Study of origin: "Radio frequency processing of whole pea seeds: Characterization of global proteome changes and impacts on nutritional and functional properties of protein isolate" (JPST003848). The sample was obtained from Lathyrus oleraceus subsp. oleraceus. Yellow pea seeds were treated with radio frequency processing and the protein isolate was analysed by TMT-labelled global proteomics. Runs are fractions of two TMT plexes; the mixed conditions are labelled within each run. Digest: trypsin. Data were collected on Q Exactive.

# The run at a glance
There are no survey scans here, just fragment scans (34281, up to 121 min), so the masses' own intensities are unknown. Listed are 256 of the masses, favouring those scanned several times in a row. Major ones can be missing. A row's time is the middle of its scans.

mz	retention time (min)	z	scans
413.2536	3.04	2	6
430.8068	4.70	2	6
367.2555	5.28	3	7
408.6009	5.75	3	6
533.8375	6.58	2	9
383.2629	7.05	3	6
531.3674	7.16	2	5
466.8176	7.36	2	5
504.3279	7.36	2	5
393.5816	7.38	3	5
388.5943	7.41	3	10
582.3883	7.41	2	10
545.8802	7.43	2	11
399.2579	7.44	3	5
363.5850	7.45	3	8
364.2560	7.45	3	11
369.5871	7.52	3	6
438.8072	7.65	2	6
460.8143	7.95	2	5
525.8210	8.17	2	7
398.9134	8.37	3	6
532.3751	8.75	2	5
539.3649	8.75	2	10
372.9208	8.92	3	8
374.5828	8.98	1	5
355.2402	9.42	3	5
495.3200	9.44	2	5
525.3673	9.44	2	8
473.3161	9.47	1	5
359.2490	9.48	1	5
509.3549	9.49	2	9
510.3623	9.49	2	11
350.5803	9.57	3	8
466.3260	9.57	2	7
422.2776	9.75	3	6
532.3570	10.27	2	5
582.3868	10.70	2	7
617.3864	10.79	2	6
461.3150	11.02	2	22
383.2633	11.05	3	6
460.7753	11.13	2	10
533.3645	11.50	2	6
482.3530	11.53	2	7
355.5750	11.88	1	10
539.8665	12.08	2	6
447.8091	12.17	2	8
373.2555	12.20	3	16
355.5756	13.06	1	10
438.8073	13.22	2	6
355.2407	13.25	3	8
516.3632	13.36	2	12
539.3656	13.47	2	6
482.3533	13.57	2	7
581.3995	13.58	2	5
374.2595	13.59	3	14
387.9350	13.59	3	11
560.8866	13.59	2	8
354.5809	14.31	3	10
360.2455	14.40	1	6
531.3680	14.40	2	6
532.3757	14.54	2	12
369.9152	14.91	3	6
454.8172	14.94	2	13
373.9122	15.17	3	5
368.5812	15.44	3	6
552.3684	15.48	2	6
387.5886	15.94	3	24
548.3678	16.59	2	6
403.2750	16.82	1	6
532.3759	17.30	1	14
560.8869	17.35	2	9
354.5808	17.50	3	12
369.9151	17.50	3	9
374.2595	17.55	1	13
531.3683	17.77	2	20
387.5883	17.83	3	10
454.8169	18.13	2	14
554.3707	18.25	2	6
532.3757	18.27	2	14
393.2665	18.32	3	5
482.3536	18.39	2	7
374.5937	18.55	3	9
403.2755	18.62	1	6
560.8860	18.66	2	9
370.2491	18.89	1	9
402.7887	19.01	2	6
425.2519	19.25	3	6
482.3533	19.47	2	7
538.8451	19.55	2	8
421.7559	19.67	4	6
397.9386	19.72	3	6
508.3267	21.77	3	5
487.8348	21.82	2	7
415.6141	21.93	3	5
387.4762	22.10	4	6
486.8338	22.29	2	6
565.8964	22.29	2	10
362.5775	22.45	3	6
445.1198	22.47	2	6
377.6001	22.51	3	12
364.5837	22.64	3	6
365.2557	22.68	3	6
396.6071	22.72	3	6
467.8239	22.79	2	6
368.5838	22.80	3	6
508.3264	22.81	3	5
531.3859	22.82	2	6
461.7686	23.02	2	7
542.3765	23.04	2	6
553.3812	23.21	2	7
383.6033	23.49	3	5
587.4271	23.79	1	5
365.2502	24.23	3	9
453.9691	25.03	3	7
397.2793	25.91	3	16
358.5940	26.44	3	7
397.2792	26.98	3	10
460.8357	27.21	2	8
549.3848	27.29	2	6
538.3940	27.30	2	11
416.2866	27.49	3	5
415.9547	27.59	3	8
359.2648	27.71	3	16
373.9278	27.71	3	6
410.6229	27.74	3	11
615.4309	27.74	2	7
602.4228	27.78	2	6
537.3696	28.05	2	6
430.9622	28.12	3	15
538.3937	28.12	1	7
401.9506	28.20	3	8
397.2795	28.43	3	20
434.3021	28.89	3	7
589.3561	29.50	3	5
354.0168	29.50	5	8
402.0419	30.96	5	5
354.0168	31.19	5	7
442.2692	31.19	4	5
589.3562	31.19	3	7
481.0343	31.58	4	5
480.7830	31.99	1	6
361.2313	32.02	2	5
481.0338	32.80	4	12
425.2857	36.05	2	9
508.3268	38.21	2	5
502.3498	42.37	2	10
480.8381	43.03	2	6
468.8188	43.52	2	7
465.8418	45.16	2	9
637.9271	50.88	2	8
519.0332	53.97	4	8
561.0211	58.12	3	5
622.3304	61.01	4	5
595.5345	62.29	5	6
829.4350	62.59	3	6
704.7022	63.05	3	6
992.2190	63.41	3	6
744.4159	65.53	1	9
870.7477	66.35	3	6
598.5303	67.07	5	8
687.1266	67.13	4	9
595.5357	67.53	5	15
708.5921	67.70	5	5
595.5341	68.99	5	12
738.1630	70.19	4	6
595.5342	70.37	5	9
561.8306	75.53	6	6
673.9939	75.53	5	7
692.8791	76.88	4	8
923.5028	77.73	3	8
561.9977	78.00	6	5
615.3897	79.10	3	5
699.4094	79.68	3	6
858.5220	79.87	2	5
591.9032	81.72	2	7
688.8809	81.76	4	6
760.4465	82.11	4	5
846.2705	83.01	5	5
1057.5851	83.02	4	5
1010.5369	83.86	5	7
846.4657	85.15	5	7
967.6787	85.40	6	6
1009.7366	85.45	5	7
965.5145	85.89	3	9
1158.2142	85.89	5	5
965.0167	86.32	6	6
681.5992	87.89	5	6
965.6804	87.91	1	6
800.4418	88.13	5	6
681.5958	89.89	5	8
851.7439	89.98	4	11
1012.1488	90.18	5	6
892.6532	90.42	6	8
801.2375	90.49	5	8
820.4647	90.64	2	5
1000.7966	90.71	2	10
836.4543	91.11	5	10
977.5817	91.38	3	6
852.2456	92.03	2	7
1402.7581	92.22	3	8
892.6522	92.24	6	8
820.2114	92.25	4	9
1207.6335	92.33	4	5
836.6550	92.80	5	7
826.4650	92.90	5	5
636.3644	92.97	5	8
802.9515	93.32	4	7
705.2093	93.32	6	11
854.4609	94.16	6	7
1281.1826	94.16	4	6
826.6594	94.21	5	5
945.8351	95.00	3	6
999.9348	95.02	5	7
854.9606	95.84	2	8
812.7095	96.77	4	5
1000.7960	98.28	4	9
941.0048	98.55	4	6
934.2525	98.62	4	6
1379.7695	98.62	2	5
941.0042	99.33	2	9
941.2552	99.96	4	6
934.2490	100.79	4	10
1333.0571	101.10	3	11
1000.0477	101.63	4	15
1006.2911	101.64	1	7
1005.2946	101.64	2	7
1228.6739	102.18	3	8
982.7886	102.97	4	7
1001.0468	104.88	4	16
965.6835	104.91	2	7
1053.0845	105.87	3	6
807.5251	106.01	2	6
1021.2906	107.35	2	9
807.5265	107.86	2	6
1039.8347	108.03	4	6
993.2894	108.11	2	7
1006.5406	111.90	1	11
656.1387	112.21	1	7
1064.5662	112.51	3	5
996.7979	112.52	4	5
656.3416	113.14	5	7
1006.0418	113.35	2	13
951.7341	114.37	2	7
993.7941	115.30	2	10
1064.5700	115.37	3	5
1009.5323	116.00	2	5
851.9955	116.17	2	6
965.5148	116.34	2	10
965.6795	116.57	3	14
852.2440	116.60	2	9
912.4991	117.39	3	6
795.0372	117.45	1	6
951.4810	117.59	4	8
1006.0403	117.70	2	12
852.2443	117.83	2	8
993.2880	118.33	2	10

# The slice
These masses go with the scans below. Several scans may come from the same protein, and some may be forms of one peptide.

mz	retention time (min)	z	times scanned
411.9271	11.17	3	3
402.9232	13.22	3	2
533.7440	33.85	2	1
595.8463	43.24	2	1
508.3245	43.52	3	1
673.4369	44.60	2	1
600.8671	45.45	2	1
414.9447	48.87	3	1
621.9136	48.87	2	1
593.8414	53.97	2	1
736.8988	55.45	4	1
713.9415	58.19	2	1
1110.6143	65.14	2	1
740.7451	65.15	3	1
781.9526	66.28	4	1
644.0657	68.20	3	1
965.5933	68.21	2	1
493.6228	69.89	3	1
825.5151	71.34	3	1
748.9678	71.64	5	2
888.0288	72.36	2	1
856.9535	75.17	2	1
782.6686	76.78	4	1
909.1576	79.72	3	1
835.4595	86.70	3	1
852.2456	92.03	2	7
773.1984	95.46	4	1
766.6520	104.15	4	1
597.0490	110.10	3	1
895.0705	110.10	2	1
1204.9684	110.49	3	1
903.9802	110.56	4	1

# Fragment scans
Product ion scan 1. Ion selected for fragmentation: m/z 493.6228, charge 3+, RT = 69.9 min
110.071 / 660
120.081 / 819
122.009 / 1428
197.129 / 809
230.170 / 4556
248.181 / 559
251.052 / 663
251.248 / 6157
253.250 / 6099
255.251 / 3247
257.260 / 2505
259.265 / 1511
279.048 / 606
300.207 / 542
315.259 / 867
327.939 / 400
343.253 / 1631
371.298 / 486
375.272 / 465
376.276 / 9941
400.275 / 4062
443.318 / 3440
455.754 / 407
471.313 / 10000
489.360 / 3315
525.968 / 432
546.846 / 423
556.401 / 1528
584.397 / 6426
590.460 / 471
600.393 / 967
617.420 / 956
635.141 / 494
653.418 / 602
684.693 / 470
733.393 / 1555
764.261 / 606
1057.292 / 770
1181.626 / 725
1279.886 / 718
Fragment ions: 230.170 = intact tag, 251.052 = internal C[+45.9877]E-CO, 279.048 = internal C[+45.9877]E, 315.259 = a1+, 343.253 = b1+, 376.276 = y1+, 400.275 = b2+, 443.318 = a3+, 471.313 = b3+, 489.360 = y2+, 556.401 = a4+, 584.397 = b4+, 600.393 = y3-NH3+, 617.420 = y3+, 733.393 = b5+
Putative peptide: [+229.1629]-LGALC[+45.9877]EQIK[+229.1629]
Assignment confidence: 80%
Also possible: [+229.1629]-LGALC[+45.9877]EQLK[+229.1629] - 10%
I/L variants: identical fragment masses.

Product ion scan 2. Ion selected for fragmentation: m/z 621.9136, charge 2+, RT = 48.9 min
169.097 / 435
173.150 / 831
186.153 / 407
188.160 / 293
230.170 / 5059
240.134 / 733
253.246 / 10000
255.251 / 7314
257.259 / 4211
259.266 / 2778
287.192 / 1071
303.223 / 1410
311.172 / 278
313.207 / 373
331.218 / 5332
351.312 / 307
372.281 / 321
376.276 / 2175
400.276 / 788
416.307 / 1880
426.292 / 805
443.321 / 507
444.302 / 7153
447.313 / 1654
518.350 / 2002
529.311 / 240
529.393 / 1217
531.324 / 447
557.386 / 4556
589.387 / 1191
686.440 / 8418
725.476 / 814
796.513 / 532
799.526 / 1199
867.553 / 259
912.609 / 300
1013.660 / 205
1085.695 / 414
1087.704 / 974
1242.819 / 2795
Fragment ions: 169.097 = internal PA, 230.170 = intact tag, 240.134 = internal PAA, 303.223 = a1+, 311.172 = internal PAAA, 331.218 = b1+, 376.276 = y1+, 416.307 = a2+, 426.292 = b2-H2O+, 444.302 = b2+, 447.313 = y2+, 518.350 = y3+, 529.393 = a3+, 557.386 = b3+, 589.387 = y4+, 686.440 = y5+, 725.476 = b5+, 796.513 = b6+, 799.526 = y6+, 867.553 = b7+, 912.609 = y7+, 1242.819 = precursor+
Putative peptide: (+229.16)-TLLPAAAK(+229.16)
Assignment confidence: 99%
Also possible: none

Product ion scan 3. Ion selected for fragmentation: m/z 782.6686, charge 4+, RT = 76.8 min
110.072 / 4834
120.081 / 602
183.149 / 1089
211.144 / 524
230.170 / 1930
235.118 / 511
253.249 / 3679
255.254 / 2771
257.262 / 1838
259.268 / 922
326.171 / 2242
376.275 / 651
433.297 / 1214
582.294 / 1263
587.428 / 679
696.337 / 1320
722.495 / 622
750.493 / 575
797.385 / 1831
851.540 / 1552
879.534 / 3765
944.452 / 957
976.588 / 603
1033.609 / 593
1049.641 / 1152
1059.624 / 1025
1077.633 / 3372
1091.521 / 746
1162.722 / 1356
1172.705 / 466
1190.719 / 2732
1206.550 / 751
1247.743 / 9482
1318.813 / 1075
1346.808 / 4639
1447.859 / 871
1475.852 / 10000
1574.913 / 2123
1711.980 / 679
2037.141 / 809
Fragment ions: 110.072 = Imm-H, 120.081 = Imm-F, 183.149 = internal PL-CO, 211.144 = internal PL, 230.170 = intact tag, 235.118 = internal HP, 326.171 = internal PLD, 376.275 = y1+, 433.297 = y2+, 582.294 = y3+, 587.428 = b1+, 696.337 = y4+, 722.495 = a2+, 750.493 = b2+, 797.385 = y5+, 851.540 = a3+, 879.534 = b3+, 944.452 = y6+, 976.588 = b4+, 1049.641 = a5+, 1059.624 = b5-H2O+, 1077.633 = b5+, 1091.521 = y7+, 1162.722 = a6+, 1172.705 = b6-H2O+, 1190.719 = b6+, 1206.550 = y8+, 1247.743 = b7+, 1318.813 = a8+, 1346.808 = b8+, 1447.859 = a9+, 1475.852 = b9+, 1574.913 = b10+, 1711.980 = b11+, 2037.141 = b14+
Putative peptide: [+229.1629]-K[+229.1629]YEPTIGVEVHPLDFFTNC[+45.9877]GK[+229.1629]
Assignment confidence: 90%
Also possible: none

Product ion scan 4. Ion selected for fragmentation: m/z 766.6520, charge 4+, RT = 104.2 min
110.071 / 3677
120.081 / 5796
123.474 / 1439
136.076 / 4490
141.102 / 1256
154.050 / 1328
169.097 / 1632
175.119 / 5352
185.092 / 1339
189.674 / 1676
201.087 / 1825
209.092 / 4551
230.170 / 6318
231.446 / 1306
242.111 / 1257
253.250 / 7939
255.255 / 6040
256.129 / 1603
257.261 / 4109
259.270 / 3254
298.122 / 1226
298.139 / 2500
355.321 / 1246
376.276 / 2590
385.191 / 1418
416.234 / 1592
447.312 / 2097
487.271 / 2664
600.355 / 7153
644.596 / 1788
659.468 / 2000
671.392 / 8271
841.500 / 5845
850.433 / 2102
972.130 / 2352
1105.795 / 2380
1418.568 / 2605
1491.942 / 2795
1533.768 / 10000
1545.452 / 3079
Fragment ions: 110.071 = Imm-H, 230.170 = intact tag, 376.276 = y1+, 416.234 = b2+, 447.312 = y2+, 487.271 = b3+, 600.355 = b4+, 659.468 = y4+, 671.392 = b5+, 841.500 = b7+
Putative peptide: [+229.1629]-GEAIALGIAEMTTAVMASC[+45.9877]DHGIVAK[+229.1629]
Assignment confidence: 90%
Also possible: none

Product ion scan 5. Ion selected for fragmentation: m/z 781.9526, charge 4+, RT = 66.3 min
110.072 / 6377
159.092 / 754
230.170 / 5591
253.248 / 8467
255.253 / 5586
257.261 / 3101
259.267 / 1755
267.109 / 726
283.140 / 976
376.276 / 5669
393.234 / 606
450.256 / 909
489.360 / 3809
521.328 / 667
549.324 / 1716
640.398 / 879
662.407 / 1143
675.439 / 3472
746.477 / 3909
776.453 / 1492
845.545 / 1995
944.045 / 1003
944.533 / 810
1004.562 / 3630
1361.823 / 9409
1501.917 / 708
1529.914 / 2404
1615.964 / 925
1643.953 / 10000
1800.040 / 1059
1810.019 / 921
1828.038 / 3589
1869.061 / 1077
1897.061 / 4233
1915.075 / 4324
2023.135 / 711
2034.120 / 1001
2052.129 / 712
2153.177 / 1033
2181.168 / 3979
Fragment ions: 110.072 = Imm-H, 159.092 = Imm-W, 230.170 = intact tag, 267.109 = internal HE, 283.140 = internal PAN, 376.276 = y1+, 393.234 = b1+, 450.256 = b2+, 489.360 = y2+, 521.328 = a3+, 549.324 = b3+, 640.398 = internal K(+229.16)PAN, 662.407 = b4+, 675.439 = y3+, 746.477 = y4+, 776.453 = b5+, 845.545 = y5+, 1004.562 = b7+, 1361.823 = b8+, 1501.917 = a10+, 1529.914 = b10+, 1615.964 = a11+, 1643.953 = b11+, 1800.040 = a13+, 1810.019 = b13-H2O+, 1828.038 = b13+, 1897.061 = b14-H2O+, 1915.075 = b14+, 2034.120 = b15-H2O+, 2052.129 = b15+, 2153.177 = a16+, 2181.168 = b16+
Putative peptide: (+229.16)-YGVLNLDK(+229.16)PANPSSHEVVAWIK(+229.16)
Assignment confidence: 99%
Also possible: none

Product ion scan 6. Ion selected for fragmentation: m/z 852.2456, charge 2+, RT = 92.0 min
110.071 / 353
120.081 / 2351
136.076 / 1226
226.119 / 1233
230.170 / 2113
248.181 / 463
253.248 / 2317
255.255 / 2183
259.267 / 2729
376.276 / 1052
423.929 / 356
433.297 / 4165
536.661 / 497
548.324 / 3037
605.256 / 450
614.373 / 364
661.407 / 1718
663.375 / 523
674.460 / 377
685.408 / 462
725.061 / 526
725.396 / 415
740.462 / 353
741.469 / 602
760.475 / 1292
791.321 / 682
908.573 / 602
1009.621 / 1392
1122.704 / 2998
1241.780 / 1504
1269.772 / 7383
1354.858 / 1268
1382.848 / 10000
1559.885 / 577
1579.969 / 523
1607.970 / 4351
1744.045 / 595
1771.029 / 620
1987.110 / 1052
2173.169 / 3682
Fragment ions: none
Putative peptide: no confident match

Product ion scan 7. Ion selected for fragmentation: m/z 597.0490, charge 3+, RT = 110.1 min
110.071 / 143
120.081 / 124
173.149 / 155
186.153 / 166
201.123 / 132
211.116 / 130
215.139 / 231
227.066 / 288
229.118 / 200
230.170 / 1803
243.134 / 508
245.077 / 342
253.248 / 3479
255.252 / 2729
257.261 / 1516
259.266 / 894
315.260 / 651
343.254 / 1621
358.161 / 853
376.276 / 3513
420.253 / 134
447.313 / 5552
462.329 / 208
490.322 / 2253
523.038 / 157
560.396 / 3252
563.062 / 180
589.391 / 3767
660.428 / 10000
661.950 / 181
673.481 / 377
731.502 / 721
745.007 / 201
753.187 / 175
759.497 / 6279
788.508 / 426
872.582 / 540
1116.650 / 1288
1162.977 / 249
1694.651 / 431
Fragment ions: 120.081 = Imm-F, 201.123 = internal DL-CO, 215.139 = internal IE-CO, 227.066 = internal ED-H2O, 229.118 = internal DL, 230.170 = intact tag, 243.134 = internal IE, 245.077 = internal ED, 315.260 = a1+, 343.254 = b1+, 358.161 = internal IED, 376.276 = y1+, 447.313 = y2+, 462.329 = a2+, 490.322 = b2+, 560.396 = y3+, 589.391 = b3+, 660.428 = b4+, 673.481 = y4+, 731.502 = a5+, 759.497 = b5+, 788.508 = y5+, 872.582 = b6+, 1116.650 = b8+
Putative peptide: (+229.16)-IFVAVIEDLLAK(+229.16)
Assignment confidence: 99%
Also possible: none

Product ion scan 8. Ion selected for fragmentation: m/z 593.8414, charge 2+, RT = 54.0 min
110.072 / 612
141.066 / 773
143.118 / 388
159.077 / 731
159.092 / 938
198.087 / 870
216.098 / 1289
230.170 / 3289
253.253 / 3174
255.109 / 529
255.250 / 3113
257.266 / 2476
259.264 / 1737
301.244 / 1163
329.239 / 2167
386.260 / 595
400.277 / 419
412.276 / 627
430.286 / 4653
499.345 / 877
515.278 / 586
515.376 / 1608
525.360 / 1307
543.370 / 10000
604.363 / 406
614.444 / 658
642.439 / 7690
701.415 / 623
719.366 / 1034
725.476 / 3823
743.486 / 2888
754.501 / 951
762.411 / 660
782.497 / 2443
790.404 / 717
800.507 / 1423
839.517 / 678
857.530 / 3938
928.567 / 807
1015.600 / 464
Fragment ions: none
Putative peptide: no confident match

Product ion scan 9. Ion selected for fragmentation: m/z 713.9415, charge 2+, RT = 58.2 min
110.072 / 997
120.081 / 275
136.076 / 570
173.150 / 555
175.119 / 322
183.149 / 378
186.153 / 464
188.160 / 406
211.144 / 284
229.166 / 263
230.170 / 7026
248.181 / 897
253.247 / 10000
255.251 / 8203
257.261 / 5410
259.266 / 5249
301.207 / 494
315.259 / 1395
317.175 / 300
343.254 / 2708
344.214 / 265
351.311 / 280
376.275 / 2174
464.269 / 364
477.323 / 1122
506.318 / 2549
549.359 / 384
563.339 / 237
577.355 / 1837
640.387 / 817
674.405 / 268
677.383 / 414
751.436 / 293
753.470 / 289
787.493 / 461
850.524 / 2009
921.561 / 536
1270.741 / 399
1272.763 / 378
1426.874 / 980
Fragment ions: 136.076 = Imm-Y, 230.170 = intact tag, 315.259 = a1+, 343.254 = b1+, 376.275 = y1+, 477.323 = y2+, 506.318 = b2+, 549.359 = a3+, 577.355 = b3+, 640.387 = y3+, 674.405 = b4+, 753.470 = y4+, 787.493 = b5+, 850.524 = y5+, 921.561 = y6+, 1426.874 = precursor+
Putative peptide: (+229.16)-LYAPLYTK(+229.16)
Assignment confidence: 99%
Also possible: none

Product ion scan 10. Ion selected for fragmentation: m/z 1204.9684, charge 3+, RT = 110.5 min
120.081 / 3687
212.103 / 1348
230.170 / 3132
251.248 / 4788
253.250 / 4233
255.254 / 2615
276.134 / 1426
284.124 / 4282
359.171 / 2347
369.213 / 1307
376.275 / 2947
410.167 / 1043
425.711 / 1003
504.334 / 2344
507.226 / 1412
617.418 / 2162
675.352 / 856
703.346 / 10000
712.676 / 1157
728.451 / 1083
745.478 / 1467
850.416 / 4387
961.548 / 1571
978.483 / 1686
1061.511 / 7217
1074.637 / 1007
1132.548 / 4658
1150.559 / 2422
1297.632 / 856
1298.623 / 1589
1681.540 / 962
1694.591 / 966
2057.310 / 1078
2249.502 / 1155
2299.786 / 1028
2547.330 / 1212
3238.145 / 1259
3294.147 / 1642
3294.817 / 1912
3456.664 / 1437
Fragment ions: 120.081 = Imm-F, 230.170 = intact tag, 276.134 = internal FQ, 284.124 = internal PAD, 376.275 = y1+, 504.334 = y2+, 507.226 = b2+, 617.418 = y3+, 675.352 = a4+, 703.346 = b4+, 728.451 = y4-NH3+, 745.478 = y4+, 850.416 = b5+, 961.548 = y6+, 978.483 = b6+, 1061.511 = b7-H2O+, 1074.637 = y7+, 1132.548 = b8-H2O+, 1150.559 = b8+, 1297.632 = b9+
Putative peptide: [+229.1629]-QC[+45.9877]PVFQTAFLVGSPADIFVNELTDQLQK[+229.1629]
Assignment confidence: 90%
Also possible: none

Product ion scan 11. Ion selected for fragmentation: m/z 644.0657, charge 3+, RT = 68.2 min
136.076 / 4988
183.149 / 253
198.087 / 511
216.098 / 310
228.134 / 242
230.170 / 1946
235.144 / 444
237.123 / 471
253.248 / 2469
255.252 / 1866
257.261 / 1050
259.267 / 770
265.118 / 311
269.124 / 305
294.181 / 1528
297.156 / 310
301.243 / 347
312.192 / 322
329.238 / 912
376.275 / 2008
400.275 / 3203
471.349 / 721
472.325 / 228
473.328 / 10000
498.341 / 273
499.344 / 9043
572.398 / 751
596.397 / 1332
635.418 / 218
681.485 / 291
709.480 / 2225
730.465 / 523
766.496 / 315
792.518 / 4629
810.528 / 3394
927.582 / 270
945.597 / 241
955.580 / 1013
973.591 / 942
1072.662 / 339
Fragment ions: 136.076 = Imm-Y, 198.087 = internal QS-H2O, 216.098 = internal QS, 228.134 = internal VQ, 230.170 = intact tag, 237.123 = internal TY-CO, 265.118 = internal TY, 294.181 = internal PIT-H2O, 301.243 = a1+, 312.192 = internal PIT, 329.238 = b1+, 376.275 = y1+, 400.275 = b2+, 471.349 = a3+, 473.328 = y2+, 499.344 = b3+, 572.398 = y3+, 596.397 = b4+, 681.485 = a5+, 709.480 = b5+, 730.465 = y5+, 792.518 = b6-H2O+, 810.528 = b6+, 945.597 = a7+, 955.580 = b7-H2O+, 973.591 = b7+, 1072.662 = b8+
Putative peptide: (+229.16)-VAVPITYVQSAVPK(+229.16)
Assignment confidence: 99%
Also possible: none

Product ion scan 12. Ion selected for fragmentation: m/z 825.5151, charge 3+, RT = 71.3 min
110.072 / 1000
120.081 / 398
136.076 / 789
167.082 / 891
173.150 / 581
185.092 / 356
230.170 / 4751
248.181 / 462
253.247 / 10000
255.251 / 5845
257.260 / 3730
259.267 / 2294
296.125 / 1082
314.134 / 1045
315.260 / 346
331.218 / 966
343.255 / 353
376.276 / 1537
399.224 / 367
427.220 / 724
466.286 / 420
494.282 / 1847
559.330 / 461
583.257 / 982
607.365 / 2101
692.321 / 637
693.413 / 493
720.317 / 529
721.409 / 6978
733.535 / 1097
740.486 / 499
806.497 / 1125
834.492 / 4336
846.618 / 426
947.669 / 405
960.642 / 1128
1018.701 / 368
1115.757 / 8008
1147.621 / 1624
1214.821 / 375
Fragment ions: 136.076 = Imm-Y, 167.082 = internal PS-H2O, 185.092 = internal PS, 230.170 = intact tag, 296.125 = internal PSE-H2O, 314.134 = internal PSE, 331.218 = b1+, 376.276 = y1+, 427.220 = internal LPSE, 466.286 = a2+, 494.282 = b2+, 607.365 = b3+, 693.413 = a4+, 721.409 = b4+, 733.535 = y2+, 740.486 = internal PATLK(+229.16), 806.497 = a5+, 834.492 = b5+, 846.618 = y3+, 947.669 = y4+, 1018.701 = y5+, 1115.757 = y6+, 1147.621 = b8+, 1214.821 = y7+
Putative peptide: (+229.16)-TYLNLPSEIVPATLK(+229.16)K(+229.16)
Assignment confidence: 99%
Also possible: none

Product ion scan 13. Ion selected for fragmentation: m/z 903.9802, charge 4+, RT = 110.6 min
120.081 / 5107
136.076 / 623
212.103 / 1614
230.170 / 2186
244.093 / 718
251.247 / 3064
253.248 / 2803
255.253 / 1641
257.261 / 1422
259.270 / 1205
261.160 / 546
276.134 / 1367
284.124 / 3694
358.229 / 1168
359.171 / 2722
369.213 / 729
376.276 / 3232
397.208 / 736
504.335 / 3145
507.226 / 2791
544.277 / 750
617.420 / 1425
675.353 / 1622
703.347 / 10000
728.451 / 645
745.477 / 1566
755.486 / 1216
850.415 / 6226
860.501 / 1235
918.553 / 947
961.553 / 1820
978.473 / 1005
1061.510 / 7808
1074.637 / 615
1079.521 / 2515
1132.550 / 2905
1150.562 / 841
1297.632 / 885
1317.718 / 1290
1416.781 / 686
Same neutral mass as scan 10, in a different charge state and at about the same time. Shared peaks include that scan's b8+, b9+, y1+, y2+, y3+, y4+, y6+ and y7+.
Fragment ions: 120.081 = Imm-F, 230.170 = intact tag, 244.093 = internal NE, 261.160 = internal FL, 276.134 = internal FQ, 284.124 = internal PAD, 358.229 = b1+, 376.276 = y1+, 397.208 = internal PADI, 504.335 = y2+, 507.226 = b2+, 544.277 = internal PADIF, 617.420 = y3+, 675.353 = a4+, 703.347 = b4+, 728.451 = y4-NH3+, 745.477 = y4+, 850.415 = b5+, 860.501 = y5+, 961.553 = y6+, 978.473 = b6+, 1061.510 = b7-H2O+, 1074.637 = y7+, 1079.521 = b7+, 1132.550 = b8-H2O+, 1150.562 = b8+, 1297.632 = b9+, 1317.718 = y9+, 1416.781 = y10+
Putative peptide: [+229.1629]-QC[+45.9877]PVFQTAFLVGSPADIFVNELTDQLQK[+229.1629]
Assignment confidence: 90%
Also possible: none

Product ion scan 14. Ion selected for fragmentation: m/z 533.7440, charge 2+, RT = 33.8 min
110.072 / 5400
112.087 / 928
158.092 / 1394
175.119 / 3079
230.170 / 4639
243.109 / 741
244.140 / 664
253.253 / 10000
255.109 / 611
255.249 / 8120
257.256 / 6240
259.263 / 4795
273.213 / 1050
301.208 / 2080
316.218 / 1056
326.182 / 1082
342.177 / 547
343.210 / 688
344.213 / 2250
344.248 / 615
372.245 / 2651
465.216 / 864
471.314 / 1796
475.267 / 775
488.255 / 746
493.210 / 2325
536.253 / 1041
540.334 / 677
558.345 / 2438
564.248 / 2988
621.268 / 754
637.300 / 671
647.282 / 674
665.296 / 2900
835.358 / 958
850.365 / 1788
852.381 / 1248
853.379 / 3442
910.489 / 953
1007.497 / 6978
Fragment ions: none
Putative peptide: unidentified

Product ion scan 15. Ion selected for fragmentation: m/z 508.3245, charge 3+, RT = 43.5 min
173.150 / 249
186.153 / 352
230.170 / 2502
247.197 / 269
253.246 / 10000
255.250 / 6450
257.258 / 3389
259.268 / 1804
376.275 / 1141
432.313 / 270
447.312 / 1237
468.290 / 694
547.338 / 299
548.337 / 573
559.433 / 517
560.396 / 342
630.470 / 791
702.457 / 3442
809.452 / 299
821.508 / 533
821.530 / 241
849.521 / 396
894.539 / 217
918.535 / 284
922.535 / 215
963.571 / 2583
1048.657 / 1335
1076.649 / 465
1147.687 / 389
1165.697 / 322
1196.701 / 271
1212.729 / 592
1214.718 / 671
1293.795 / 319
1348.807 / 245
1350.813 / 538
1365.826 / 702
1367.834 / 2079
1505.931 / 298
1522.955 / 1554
Fragment ions: 230.170 = intact tag, 376.275 = y1+, 447.312 = y2+, 559.433 = a1+, 560.396 = y3+, 702.457 = b2+, 821.508 = y5+, 821.530 = a3+, 849.521 = b3+, 963.571 = b4+, 1048.657 = a5+, 1076.649 = b5+, 1147.687 = b6+, 1522.955 = precursor+
Putative peptide: (+229.16)-K(+229.16)DFNLAK(+229.16)
Assignment confidence: 98%
Also possible: none

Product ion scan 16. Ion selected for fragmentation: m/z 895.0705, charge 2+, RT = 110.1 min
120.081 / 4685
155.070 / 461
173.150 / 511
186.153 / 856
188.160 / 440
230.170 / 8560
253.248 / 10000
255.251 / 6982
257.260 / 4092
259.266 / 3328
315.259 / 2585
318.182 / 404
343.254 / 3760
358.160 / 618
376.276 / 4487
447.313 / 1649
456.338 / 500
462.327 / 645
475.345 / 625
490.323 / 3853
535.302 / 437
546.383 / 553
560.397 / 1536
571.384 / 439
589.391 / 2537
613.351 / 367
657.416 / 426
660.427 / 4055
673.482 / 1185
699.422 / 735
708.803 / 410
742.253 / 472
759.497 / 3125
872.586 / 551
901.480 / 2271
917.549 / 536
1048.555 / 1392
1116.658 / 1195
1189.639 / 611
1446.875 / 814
Same neutral mass as scan 7, at another charge and at about the same time. The peaks in common include scan 7's b4+, b5+, b6+, b8+, y1+, y2+, y3+ and y4+.
Fragment ions: 120.081 = Imm-F, 230.170 = intact tag, 315.259 = a1+, 318.182 = internal FVA, 343.254 = b1+, 358.160 = internal IED, 376.276 = y1+, 447.313 = y2+, 462.327 = a2+, 490.323 = b2+, 560.397 = y3+, 571.384 = b3-H2O+, 589.391 = b3+, 660.427 = b4+, 673.482 = y4+, 759.497 = b5+, 872.586 = b6+, 917.549 = y6+, 1116.658 = b8+, 1446.875 = y11+
Putative peptide: (+229.16)-IFVAVIEDLLAK(+229.16)
Assignment confidence: 99%
Also possible: none

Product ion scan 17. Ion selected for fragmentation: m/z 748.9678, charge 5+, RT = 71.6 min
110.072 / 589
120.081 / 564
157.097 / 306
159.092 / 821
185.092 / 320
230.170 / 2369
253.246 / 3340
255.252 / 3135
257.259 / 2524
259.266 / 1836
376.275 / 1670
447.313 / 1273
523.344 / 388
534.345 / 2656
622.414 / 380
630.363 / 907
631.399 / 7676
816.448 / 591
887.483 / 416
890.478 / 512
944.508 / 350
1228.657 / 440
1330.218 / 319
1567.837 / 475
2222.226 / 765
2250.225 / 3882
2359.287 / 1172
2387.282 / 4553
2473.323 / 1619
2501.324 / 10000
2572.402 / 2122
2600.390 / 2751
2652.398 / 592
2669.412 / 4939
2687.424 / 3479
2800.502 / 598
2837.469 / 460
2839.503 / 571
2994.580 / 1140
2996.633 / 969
Fragment ions: none
Putative peptide: no reliable match

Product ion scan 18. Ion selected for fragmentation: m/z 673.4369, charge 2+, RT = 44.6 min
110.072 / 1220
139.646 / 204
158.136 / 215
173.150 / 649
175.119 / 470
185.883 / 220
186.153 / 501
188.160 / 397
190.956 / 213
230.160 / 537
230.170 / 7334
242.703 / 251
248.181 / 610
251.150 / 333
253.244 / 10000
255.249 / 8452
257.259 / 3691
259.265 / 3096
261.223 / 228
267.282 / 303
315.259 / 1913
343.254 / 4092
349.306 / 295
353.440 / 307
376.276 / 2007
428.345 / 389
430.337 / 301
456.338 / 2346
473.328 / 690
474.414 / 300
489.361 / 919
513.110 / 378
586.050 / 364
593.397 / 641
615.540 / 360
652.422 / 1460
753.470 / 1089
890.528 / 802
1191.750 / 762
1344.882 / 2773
Fragment ions: 110.072 = Imm-H, 230.170 = intact tag, 315.259 = a1+, 343.254 = b1+, 376.276 = y1+, 428.345 = a2+, 456.338 = b2+, 489.361 = y2+, 593.397 = b3+, 652.422 = y3+, 753.470 = y4+, 890.528 = y5+
Putative peptide: (+229.16)-LIHTYIK(+229.16)
Assignment confidence: 95%
Also possible: none

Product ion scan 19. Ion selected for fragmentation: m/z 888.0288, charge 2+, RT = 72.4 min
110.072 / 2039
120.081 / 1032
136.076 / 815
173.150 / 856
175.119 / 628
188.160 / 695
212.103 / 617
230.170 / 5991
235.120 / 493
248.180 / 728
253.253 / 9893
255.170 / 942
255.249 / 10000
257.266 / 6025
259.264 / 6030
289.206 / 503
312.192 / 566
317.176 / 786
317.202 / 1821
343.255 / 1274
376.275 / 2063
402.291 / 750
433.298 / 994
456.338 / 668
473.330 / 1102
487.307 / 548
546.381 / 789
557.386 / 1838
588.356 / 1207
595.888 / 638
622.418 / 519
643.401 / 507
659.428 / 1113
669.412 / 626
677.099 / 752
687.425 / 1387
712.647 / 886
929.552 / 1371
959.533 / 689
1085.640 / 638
Fragment ions: 230.170 = intact tag, 289.206 = a1+, 317.202 = b1+, 376.275 = y1+, 402.291 = a2+, 433.298 = y2+, 487.307 = b3+, 546.381 = y3+, 588.356 = b4+, 643.401 = y4-NH3+, 659.428 = a5+, 669.412 = b5-H2O+, 687.425 = b5+, 929.552 = b7+
Putative peptide: (+229.16)-SIGTVIEWNLGK(+229.16)
Assignment confidence: 98%
Also possible: none

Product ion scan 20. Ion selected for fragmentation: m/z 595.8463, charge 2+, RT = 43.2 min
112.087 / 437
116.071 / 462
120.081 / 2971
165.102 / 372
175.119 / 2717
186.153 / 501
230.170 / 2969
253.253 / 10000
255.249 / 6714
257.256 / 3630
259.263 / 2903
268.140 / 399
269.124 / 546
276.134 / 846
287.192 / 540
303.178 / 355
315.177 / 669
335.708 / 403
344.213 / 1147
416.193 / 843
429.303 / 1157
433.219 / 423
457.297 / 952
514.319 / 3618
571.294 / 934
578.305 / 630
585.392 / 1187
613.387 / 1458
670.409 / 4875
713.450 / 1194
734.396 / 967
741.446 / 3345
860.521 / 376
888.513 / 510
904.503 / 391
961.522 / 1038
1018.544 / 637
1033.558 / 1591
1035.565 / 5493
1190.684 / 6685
Fragment ions: 112.087 = Imm-R-NH3, 120.081 = Imm-F, 175.119 = y1+, 230.170 = intact tag, 276.134 = internal GAF, 287.192 = b1+, 303.178 = y2+, 344.213 = b2+, 429.303 = a3+, 433.219 = y3-NH3+, 457.297 = b3+, 514.319 = b4+, 578.305 = y5+, 585.392 = a5+, 613.387 = b5+, 670.409 = b6+, 713.450 = a7+, 734.396 = y7+, 741.446 = b7+, 860.521 = a8+, 888.513 = b8+, 904.503 = y9+, 1190.684 = precursor+
Putative peptide: (+229.16)-GGLGVGAFQR
Assignment confidence: 99%
Also possible: none

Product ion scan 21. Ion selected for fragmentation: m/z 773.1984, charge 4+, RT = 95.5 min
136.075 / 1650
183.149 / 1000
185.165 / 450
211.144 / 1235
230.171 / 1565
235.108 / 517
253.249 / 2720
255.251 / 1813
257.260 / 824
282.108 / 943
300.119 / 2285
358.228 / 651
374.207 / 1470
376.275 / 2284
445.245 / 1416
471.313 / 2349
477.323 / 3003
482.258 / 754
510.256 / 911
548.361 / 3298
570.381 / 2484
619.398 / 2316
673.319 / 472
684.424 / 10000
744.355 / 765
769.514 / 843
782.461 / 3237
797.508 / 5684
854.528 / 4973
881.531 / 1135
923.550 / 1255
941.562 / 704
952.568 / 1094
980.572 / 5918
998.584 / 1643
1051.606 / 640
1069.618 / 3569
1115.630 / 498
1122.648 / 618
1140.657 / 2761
Fragment ions: 136.075 = Imm-Y, 183.149 = internal IP-CO, 211.144 = internal IP, 230.171 = intact tag, 235.108 = internal YA, 282.108 = internal PSD-H2O, 300.119 = internal PSD, 358.228 = b2+, 374.207 = internal PLY, 376.275 = y1+, 445.245 = internal PLYA, 471.313 = b3+, 477.323 = y2+, 510.256 = internal PSDPL, 548.361 = y3+, 570.381 = b4+, 619.398 = y4+, 673.319 = internal PSDPLY, 684.424 = b5+, 769.514 = a6+, 782.461 = y5+, 797.508 = b6+, 854.528 = b7+, 881.531 = y6+, 923.550 = b8-H2O+, 941.562 = b8+, 952.568 = y7+, 980.572 = b9-H2O+, 998.584 = b9+, 1051.606 = b10-H2O+, 1069.618 = b10+, 1115.630 = y8+, 1122.648 = b11-H2O+, 1140.657 = b11+
Putative peptide: (+229.16)-GAIVNIGSGAAIVIPSDPLYAVYAATK(+229.16)
Assignment confidence: 99%
Also possible: none

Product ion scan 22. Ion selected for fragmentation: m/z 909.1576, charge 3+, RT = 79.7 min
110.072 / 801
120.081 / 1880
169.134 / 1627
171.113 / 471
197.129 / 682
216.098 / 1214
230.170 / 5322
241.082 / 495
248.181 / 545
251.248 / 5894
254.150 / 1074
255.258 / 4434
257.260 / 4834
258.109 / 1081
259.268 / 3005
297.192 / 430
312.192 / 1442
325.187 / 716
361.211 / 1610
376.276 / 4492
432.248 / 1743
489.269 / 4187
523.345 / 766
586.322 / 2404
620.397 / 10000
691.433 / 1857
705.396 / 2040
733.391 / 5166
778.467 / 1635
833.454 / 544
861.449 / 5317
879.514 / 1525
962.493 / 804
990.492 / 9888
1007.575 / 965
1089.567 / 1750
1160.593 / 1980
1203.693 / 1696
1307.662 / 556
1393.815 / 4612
Fragment ions: 120.081 = Imm-F, 169.134 = internal PV-CO, 171.113 = internal VA, 197.129 = internal PV, 216.098 = internal NT, 230.170 = intact tag, 254.150 = internal PVG, 258.109 = internal QE, 325.187 = internal PVGA, 361.211 = b1+, 376.276 = y1+, 432.248 = b2+, 489.269 = b3+, 523.345 = y2+, 586.322 = b4+, 620.397 = y3+, 691.433 = y4+, 705.396 = a5+, 733.391 = b5+, 778.467 = y5+, 833.454 = a6+, 861.449 = b6+, 879.514 = y6+, 962.493 = a7+, 990.492 = b7+, 1007.575 = y8+, 1089.567 = b8+, 1160.593 = b9+, 1203.693 = y10+, 1307.662 = b10+
Putative peptide: (+229.16)-MAGPFQEVAFNTPVGATSAPFK(+229.16)
Assignment confidence: 99%
Also possible: none

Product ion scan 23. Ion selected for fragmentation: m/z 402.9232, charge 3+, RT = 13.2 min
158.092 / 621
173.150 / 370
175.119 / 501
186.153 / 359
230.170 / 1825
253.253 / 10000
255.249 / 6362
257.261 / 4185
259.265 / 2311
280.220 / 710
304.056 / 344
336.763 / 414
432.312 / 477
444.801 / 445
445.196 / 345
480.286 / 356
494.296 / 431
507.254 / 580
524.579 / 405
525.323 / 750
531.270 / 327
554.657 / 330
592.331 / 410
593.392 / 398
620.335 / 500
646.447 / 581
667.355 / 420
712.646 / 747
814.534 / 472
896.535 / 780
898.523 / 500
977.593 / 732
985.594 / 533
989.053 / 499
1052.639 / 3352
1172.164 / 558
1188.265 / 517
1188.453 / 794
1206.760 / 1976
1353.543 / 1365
Fragment ions: 158.092 = y1-NH3+, 175.119 = y1+, 230.170 = intact tag, 444.801 = b4++, 507.254 = y5+, 620.335 = y6+, 1206.760 = precursor+
Putative peptide: (+229.16)-K(+229.16)ITSSGR
Assignment confidence: 85%
Also possible: none

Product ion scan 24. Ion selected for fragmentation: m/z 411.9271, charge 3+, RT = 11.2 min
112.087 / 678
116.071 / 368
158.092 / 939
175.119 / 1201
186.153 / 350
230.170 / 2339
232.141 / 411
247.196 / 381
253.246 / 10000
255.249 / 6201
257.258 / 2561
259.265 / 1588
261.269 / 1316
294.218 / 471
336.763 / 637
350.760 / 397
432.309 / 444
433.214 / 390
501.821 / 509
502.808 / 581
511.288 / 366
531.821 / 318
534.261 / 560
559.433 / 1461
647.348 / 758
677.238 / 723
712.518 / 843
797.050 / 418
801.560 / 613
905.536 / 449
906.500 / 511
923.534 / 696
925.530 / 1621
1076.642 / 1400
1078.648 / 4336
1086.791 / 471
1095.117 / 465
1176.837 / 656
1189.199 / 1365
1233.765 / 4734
Fragment ions: 112.087 = Imm-R-NH3, 158.092 = y1-NH3+, 175.119 = y1+, 230.170 = intact tag, 232.141 = y2+, 294.218 = b1++, 350.760 = b2++, 433.214 = y4+, 501.821 = b5++, 534.261 = y5+, 559.433 = a1+, 647.348 = y6+, 801.560 = b3+, 1233.765 = precursor+
Putative peptide: (+229.16)-K(+229.16)ITSNGR
Assignment confidence: 90%
Also possible: none

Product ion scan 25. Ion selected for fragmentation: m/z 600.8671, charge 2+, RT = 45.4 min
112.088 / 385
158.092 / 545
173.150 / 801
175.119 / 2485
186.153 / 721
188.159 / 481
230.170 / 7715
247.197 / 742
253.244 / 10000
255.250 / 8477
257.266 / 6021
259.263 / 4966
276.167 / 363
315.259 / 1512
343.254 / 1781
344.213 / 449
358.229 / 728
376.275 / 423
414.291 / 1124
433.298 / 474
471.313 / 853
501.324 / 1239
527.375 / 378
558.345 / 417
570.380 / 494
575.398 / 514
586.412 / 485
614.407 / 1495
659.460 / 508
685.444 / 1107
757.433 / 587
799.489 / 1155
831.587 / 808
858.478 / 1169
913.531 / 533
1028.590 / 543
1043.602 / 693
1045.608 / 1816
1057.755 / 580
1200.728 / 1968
Fragment ions: 112.088 = Imm-R-NH3, 158.092 = y1-NH3+, 175.119 = y1+, 230.170 = intact tag, 315.259 = a1+, 343.254 = b1+, 501.324 = b3+, 586.412 = a4+, 614.407 = b4+, 685.444 = b5+, 757.433 = y7+, 799.489 = b6+, 858.478 = y8+, 913.531 = b7+, 1200.728 = precursor+
Putative peptide: (+229.16)-ITGLANNIR
Assignment confidence: 99%
Also possible: none

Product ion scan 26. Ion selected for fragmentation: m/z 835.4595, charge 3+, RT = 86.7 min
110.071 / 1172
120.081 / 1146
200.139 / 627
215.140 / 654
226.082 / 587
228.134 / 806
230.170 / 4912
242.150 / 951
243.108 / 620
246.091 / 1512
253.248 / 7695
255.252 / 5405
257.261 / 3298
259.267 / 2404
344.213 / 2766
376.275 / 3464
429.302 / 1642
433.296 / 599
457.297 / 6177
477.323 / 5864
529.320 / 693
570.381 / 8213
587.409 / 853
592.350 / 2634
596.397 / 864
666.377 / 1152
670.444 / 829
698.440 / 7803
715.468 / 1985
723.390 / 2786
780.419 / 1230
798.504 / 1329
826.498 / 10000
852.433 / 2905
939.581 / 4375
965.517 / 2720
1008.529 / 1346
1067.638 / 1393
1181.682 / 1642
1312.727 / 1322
Fragment ions: 200.139 = internal NI-CO, 228.134 = internal NI, 230.170 = intact tag, 242.150 = internal LQ, 243.108 = internal QN, 246.091 = internal NM, 344.213 = b1+, 376.275 = y1+, 429.302 = a2+, 457.297 = b2+, 477.323 = y2+, 570.381 = b3+, 592.350 = y3+, 670.444 = a4+, 698.440 = b4+, 723.390 = y4+, 798.504 = a5+, 826.498 = b5+, 852.433 = y5+, 939.581 = b6+, 965.517 = y6+, 1067.638 = b7+, 1181.682 = b8+, 1312.727 = b9+
Putative peptide: (+229.16)-NILQQLQNMNIIEMDTK(+229.16)
Assignment confidence: 99%
Also possible: none

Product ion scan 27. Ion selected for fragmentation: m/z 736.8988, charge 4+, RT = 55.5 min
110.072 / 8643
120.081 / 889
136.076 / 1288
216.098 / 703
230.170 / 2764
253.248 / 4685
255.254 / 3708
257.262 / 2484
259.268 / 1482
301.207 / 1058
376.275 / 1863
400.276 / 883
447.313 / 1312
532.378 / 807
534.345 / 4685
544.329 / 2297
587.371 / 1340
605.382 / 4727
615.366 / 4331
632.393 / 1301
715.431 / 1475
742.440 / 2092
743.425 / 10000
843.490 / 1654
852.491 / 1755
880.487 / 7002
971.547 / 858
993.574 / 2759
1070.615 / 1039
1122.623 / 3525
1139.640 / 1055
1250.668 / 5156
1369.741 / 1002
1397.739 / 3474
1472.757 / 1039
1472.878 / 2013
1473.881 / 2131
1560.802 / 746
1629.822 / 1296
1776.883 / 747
Fragment ions: 110.072 = Imm-H, 120.081 = Imm-F, 136.076 = Imm-Y, 216.098 = internal SQ, 230.170 = intact tag, 301.207 = b1+, 376.275 = y1+, 400.276 = b2+, 447.313 = y2+, 534.345 = y3+, 544.329 = b4+, 587.371 = y4-H2O+, 605.382 = y4+, 615.366 = b5+, 715.431 = a6+, 742.440 = y5+, 743.425 = b6+, 843.490 = y6+, 852.491 = a7+, 880.487 = b7+, 971.547 = y7+, 993.574 = b8+, 1070.615 = y8+, 1250.668 = b10+, 1369.741 = a11+, 1397.739 = b11+, 1560.802 = b12+, 1629.822 = b13-H2O+
Putative peptide: (+229.16)-AVSGAQHIEQFYSQVVQTHASAK(+229.16)
Assignment confidence: 99%
Also possible: none

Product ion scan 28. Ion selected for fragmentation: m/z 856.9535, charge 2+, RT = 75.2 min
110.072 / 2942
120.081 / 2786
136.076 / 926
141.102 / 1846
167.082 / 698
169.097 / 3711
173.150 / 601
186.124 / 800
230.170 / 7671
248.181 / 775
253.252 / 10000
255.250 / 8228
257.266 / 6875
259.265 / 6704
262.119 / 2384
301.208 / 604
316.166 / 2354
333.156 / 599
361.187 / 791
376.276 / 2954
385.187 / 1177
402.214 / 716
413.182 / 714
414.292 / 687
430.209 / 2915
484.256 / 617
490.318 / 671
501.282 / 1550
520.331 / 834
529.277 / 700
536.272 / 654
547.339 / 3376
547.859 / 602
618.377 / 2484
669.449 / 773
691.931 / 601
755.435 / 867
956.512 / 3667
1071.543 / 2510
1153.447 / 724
Fragment ions: none
Putative peptide: none found

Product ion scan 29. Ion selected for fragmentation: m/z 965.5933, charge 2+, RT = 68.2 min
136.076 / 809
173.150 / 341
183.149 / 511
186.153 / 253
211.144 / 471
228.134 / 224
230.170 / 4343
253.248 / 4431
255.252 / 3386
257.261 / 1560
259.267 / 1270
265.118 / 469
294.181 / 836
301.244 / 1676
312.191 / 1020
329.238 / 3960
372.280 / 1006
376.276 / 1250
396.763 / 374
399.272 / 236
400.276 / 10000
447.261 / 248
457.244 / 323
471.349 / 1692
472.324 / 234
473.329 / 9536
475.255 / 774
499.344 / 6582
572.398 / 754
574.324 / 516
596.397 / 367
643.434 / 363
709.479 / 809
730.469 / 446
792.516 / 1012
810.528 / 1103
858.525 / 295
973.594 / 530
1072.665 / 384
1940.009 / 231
Same neutral mass as scan 11, in a different charge state and at about the same time. Recurring here: scan 11's b5+, b6+, b7+, b8+, y1+, y2+, y3+ and y5+.
Fragment ions: 136.076 = Imm-Y, 183.149 = internal PI-CO, 211.144 = internal PI, 228.134 = internal VQ, 230.170 = intact tag, 265.118 = internal TY, 294.181 = internal PIT-H2O, 301.244 = a1+, 312.191 = internal PIT, 329.238 = b1+, 372.280 = a2+, 376.276 = y1+, 400.276 = b2+, 471.349 = a3+, 473.329 = y2+, 475.255 = internal PITY, 499.344 = b3+, 572.398 = y3+, 574.324 = internal PITYV, 596.397 = b4+, 643.434 = y4+, 709.479 = b5+, 730.469 = y5+, 792.516 = b6-H2O+, 810.528 = b6+, 858.525 = y6+, 973.594 = b7+, 1072.665 = b8+
Putative peptide: (+229.16)-VAVPITYVQSAVPK(+229.16)
Assignment confidence: 99%
Also possible: none

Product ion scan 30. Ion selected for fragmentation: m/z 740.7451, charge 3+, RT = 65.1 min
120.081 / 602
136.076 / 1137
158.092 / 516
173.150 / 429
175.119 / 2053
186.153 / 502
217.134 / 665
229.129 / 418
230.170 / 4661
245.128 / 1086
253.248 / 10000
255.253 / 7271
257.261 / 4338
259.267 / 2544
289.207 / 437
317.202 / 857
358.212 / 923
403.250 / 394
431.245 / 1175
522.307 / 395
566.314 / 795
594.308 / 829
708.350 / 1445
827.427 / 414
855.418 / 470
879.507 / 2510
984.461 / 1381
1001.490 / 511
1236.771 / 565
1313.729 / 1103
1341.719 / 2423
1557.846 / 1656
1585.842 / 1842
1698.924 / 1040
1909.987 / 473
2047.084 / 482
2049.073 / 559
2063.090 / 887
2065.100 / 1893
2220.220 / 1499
Fragment ions: 120.081 = Imm-F, 136.076 = Imm-Y, 158.092 = y1-NH3+, 175.119 = y1+, 229.129 = y2-NH3+, 230.170 = intact tag, 289.207 = a1+, 317.202 = b1+, 358.212 = internal PFL, 403.250 = a2+, 431.245 = b2+, 522.307 = y4+, 566.314 = a3+, 594.308 = b3+, 708.350 = b4+, 827.427 = a5+, 855.418 = b5+, 879.507 = y7+, 984.461 = b6+, 1236.771 = y8+, 1313.729 = a7+, 1341.719 = b7+, 1557.846 = a9+, 1585.842 = b9+, 1698.924 = b10+, 2220.220 = precursor+
Putative peptide: (+229.16)-SNYNFEK(+229.16)PFLYLAR
Assignment confidence: 99%
Also possible: none

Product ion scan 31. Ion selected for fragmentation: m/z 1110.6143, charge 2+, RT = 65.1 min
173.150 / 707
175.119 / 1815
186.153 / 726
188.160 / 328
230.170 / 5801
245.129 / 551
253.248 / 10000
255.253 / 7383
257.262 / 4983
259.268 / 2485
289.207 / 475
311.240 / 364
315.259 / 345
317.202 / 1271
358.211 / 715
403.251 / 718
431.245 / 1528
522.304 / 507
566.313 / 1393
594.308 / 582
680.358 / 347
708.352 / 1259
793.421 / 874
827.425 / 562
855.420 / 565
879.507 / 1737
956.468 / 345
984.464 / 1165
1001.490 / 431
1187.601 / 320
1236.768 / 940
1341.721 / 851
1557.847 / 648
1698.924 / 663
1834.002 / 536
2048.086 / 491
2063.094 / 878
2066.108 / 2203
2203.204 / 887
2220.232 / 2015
The same neutral mass as scan 30, at another charge and at about the same time. The peaks in common include scan 30's b5+, b6+, b7+, b10+, y1+, y4+, y7+ and y8+.
Fragment ions: 175.119 = y1+, 230.170 = intact tag, 289.207 = a1+, 317.202 = b1+, 358.211 = internal PFL, 403.251 = a2+, 431.245 = b2+, 522.304 = y4+, 566.313 = a3+, 594.308 = b3+, 680.358 = a4+, 708.352 = b4+, 793.421 = b9++, 827.425 = a5+, 855.420 = b5+, 879.507 = y7+, 956.468 = a6+, 984.464 = b6+, 1236.768 = y8+, 1341.721 = b7+, 1698.924 = b10+, 2220.232 = precursor+
Putative peptide: (+229.16)-SNYNFEK(+229.16)PFLYLAR
Assignment confidence: 99%
Also possible: none

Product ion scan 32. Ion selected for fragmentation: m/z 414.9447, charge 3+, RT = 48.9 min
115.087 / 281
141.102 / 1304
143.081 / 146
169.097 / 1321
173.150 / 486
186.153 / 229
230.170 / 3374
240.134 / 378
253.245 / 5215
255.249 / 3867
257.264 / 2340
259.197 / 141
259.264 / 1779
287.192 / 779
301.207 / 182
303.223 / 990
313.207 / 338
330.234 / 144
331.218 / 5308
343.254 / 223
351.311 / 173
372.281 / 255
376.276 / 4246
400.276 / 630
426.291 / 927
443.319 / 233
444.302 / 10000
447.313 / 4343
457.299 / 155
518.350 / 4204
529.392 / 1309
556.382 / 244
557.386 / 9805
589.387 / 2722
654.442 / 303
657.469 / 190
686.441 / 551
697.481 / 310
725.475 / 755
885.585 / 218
Same neutral mass as scan 2, at another charge and at about the same time. The peaks in common include that scan's b2+, b3+, b5+, y1+, y2+, y3+, y4+ and y5+.
Fragment ions: 115.087 = internal AA-CO, 141.102 = internal PA-CO, 143.081 = internal AA, 169.097 = internal PA, 230.170 = intact tag, 240.134 = internal PAA, 303.223 = a1+, 331.218 = b1+, 376.276 = y1+, 426.291 = b2-H2O+, 444.302 = b2+, 447.313 = y2+, 518.350 = y3+, 529.392 = a3+, 557.386 = b3+, 589.387 = y4+, 654.442 = b4+, 686.441 = y5+, 697.481 = a5+, 725.475 = b5+
Putative peptide: (+229.16)-TLLPAAAK(+229.16)
Assignment confidence: 99%
Also possible: none

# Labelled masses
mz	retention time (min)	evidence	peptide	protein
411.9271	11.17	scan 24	(+229.16)-K(+229.16)ITSNGR	a variant or close relative of Protein component of the small (40S) ribosomal subunit (A0A9D5ATF0)
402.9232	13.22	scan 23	(+229.16)-K(+229.16)ITSSGR	Protein component of the small (40S) ribosomal subunit (A0A9D5ATF0)
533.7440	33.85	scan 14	unlabelled	-
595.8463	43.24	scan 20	(+229.16)-GGLGVGAFQR	Protein component of the small (40S) ribosomal subunit (A0A9D5ATF0)
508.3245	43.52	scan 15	(+229.16)-K(+229.16)DFNLAK(+229.16)	40S ribosomal protein S10-A (A0A9D4YMM7)
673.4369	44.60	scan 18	(+229.16)-LIHTYIK(+229.16)	Delta-1-pyrroline-5-carboxylate synthase (A0A9D4WVI4)
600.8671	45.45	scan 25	(+229.16)-ITGLANNIR	Delta-1-pyrroline-5-carboxylate synthase (A0A9D4WVI4)
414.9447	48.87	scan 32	(+229.16)-TLLPAAAK(+229.16)	Pectin acetylesterase (A0A9D4XHF5)
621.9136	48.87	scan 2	(+229.16)-TLLPAAAK(+229.16)	Pectin acetylesterase (A0A9D4XHF5)
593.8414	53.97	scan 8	unlabelled	-
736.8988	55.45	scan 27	(+229.16)-AVSGAQHIEQFYSQVVQTHASAK(+229.16)	Pectin acetylesterase (A0A9D4XHF5)
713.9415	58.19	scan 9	(+229.16)-LYAPLYTK(+229.16)	Nucleosome assembly protein 1 (A0A9D4X5C7)
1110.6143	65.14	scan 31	(+229.16)-SNYNFEK(+229.16)PFLYLAR	GTP-binding nuclear protein (A0A9D4WLG9)
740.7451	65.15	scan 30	(+229.16)-SNYNFEK(+229.16)PFLYLAR	GTP-binding nuclear protein (A0A9D4WLG9)
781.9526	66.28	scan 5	(+229.16)-YGVLNLDK(+229.16)PANPSSHEVVAWIK(+229.16)	Centromere/microtubule-binding protein cbf5 (A0A9D4VRF9)
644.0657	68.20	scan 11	(+229.16)-VAVPITYVQSAVPK(+229.16)	Pectin acetylesterase (A0A9D4XHF5)
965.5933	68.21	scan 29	(+229.16)-VAVPITYVQSAVPK(+229.16)	Pectin acetylesterase (A0A9D4XHF5)
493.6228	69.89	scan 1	[+229.1629]-LGALC[+45.9877]EQIK[+229.1629] (I or L uncertain)	Delta-1-pyrroline-5-carboxylate synthase (A0A9D4WVI4)
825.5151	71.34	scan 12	(+229.16)-TYLNLPSEIVPATLK(+229.16)K(+229.16)	40S ribosomal protein S10-A (A0A9D4YMM7)
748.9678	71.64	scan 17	unlabelled	-
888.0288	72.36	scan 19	(+229.16)-SIGTVIEWNLGK(+229.16)	Nucleosome assembly protein 1 (A0A9D4X5C7)
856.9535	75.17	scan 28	unlabelled	-
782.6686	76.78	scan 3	[+229.1629]-K[+229.1629]YEPTIGVEVHPLDFFTNC[+45.9877]GK[+229.1629]	GTP-binding nuclear protein (A0A9D4WLG9)
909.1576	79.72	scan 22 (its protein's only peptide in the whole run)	(+229.16)-MAGPFQEVAFNTPVGATSAPFK(+229.16)	Peptidyl-prolyl cis-trans isomerase (A0A9D4WYH5) (rests on one peptide)
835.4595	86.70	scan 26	(+229.16)-NILQQLQNMNIIEMDTK(+229.16)	a variant or close relative of Protein component of the small (40S) ribosomal subunit (A0A9D5ATF0)
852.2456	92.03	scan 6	unlabelled	-
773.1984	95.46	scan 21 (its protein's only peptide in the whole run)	(+229.16)-GAIVNIGSGAAIVIPSDPLYAVYAATK(+229.16)	Very-long-chain 3-oxoacyl-CoA reductase 1 (A0A9D4WR45) (rests on one peptide)
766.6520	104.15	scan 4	[+229.1629]-GEAIALGIAEMTTAVMASC[+45.9877]DHGIVAK[+229.1629]	Centromere/microtubule-binding protein cbf5 (A0A9D4VRF9)
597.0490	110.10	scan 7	(+229.16)-IFVAVIEDLLAK(+229.16)	Pectin acetylesterase (A0A9D4XHF5)
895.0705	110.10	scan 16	(+229.16)-IFVAVIEDLLAK(+229.16)	Pectin acetylesterase (A0A9D4XHF5)
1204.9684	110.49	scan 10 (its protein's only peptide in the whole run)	[+229.1629]-QC[+45.9877]PVFQTAFLVGSPADIFVNELTDQLQK[+229.1629]	Uncharacterized protein (A0A9D4VXT3) (rests on one peptide)
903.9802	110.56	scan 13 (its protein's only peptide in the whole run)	[+229.1629]-QC[+45.9877]PVFQTAFLVGSPADIFVNELTDQLQK[+229.1629]	Uncharacterized protein (A0A9D4VXT3) (rests on one peptide)

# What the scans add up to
- Scans 1, 18 and 25: 3 peptides of Delta-1-pyrroline-5-carboxylate synthase (KIW84_053650, A0A9D4WVI4). These scans cover residues 38-46, 213-219 and 366-374 of its 715 residues.
- Scans 2, 7, 11, 16, 27, 29 and 32: 4 peptides of Pectin acetylesterase (KIW84_043262, A0A9D4XHF5). These scans cover residues 26-39, 150-161, 190-197 and 212-234 of its 393 residues.
- Scans 3, 30 and 31: 2 peptides of GTP-binding nuclear protein (KIW84_050992, A0A9D4WLG9). These scans cover residues 41-61 and 156-169 of its 221 residues.
- Scans 4 and 5: 2 peptides of Centromere/microtubule-binding protein cbf5 (KIW84_073969, A0A9D4VRF9). These scans cover residues 92-113 and 343-368 of its 611 residues.
- Scans 9 and 19: 2 peptides of Nucleosome assembly protein 1 (KIW84_058051, A0A9D4X5C7). These scans cover residues 135-142 and 251-262 of its 406 residues.
- Scans 12 and 15: 2 peptides of 40S ribosomal protein S10-A (KIW84_025367, A0A9D4YMM7). These scans cover residues 51-57 and 104-119 of its 208 residues.
- Scans 20, 23, 24 and 26: 4 peptides of Protein component of the small (40S) ribosomal subunit (KIW84_044808, A0A9D5ATF0) or of its close relatives.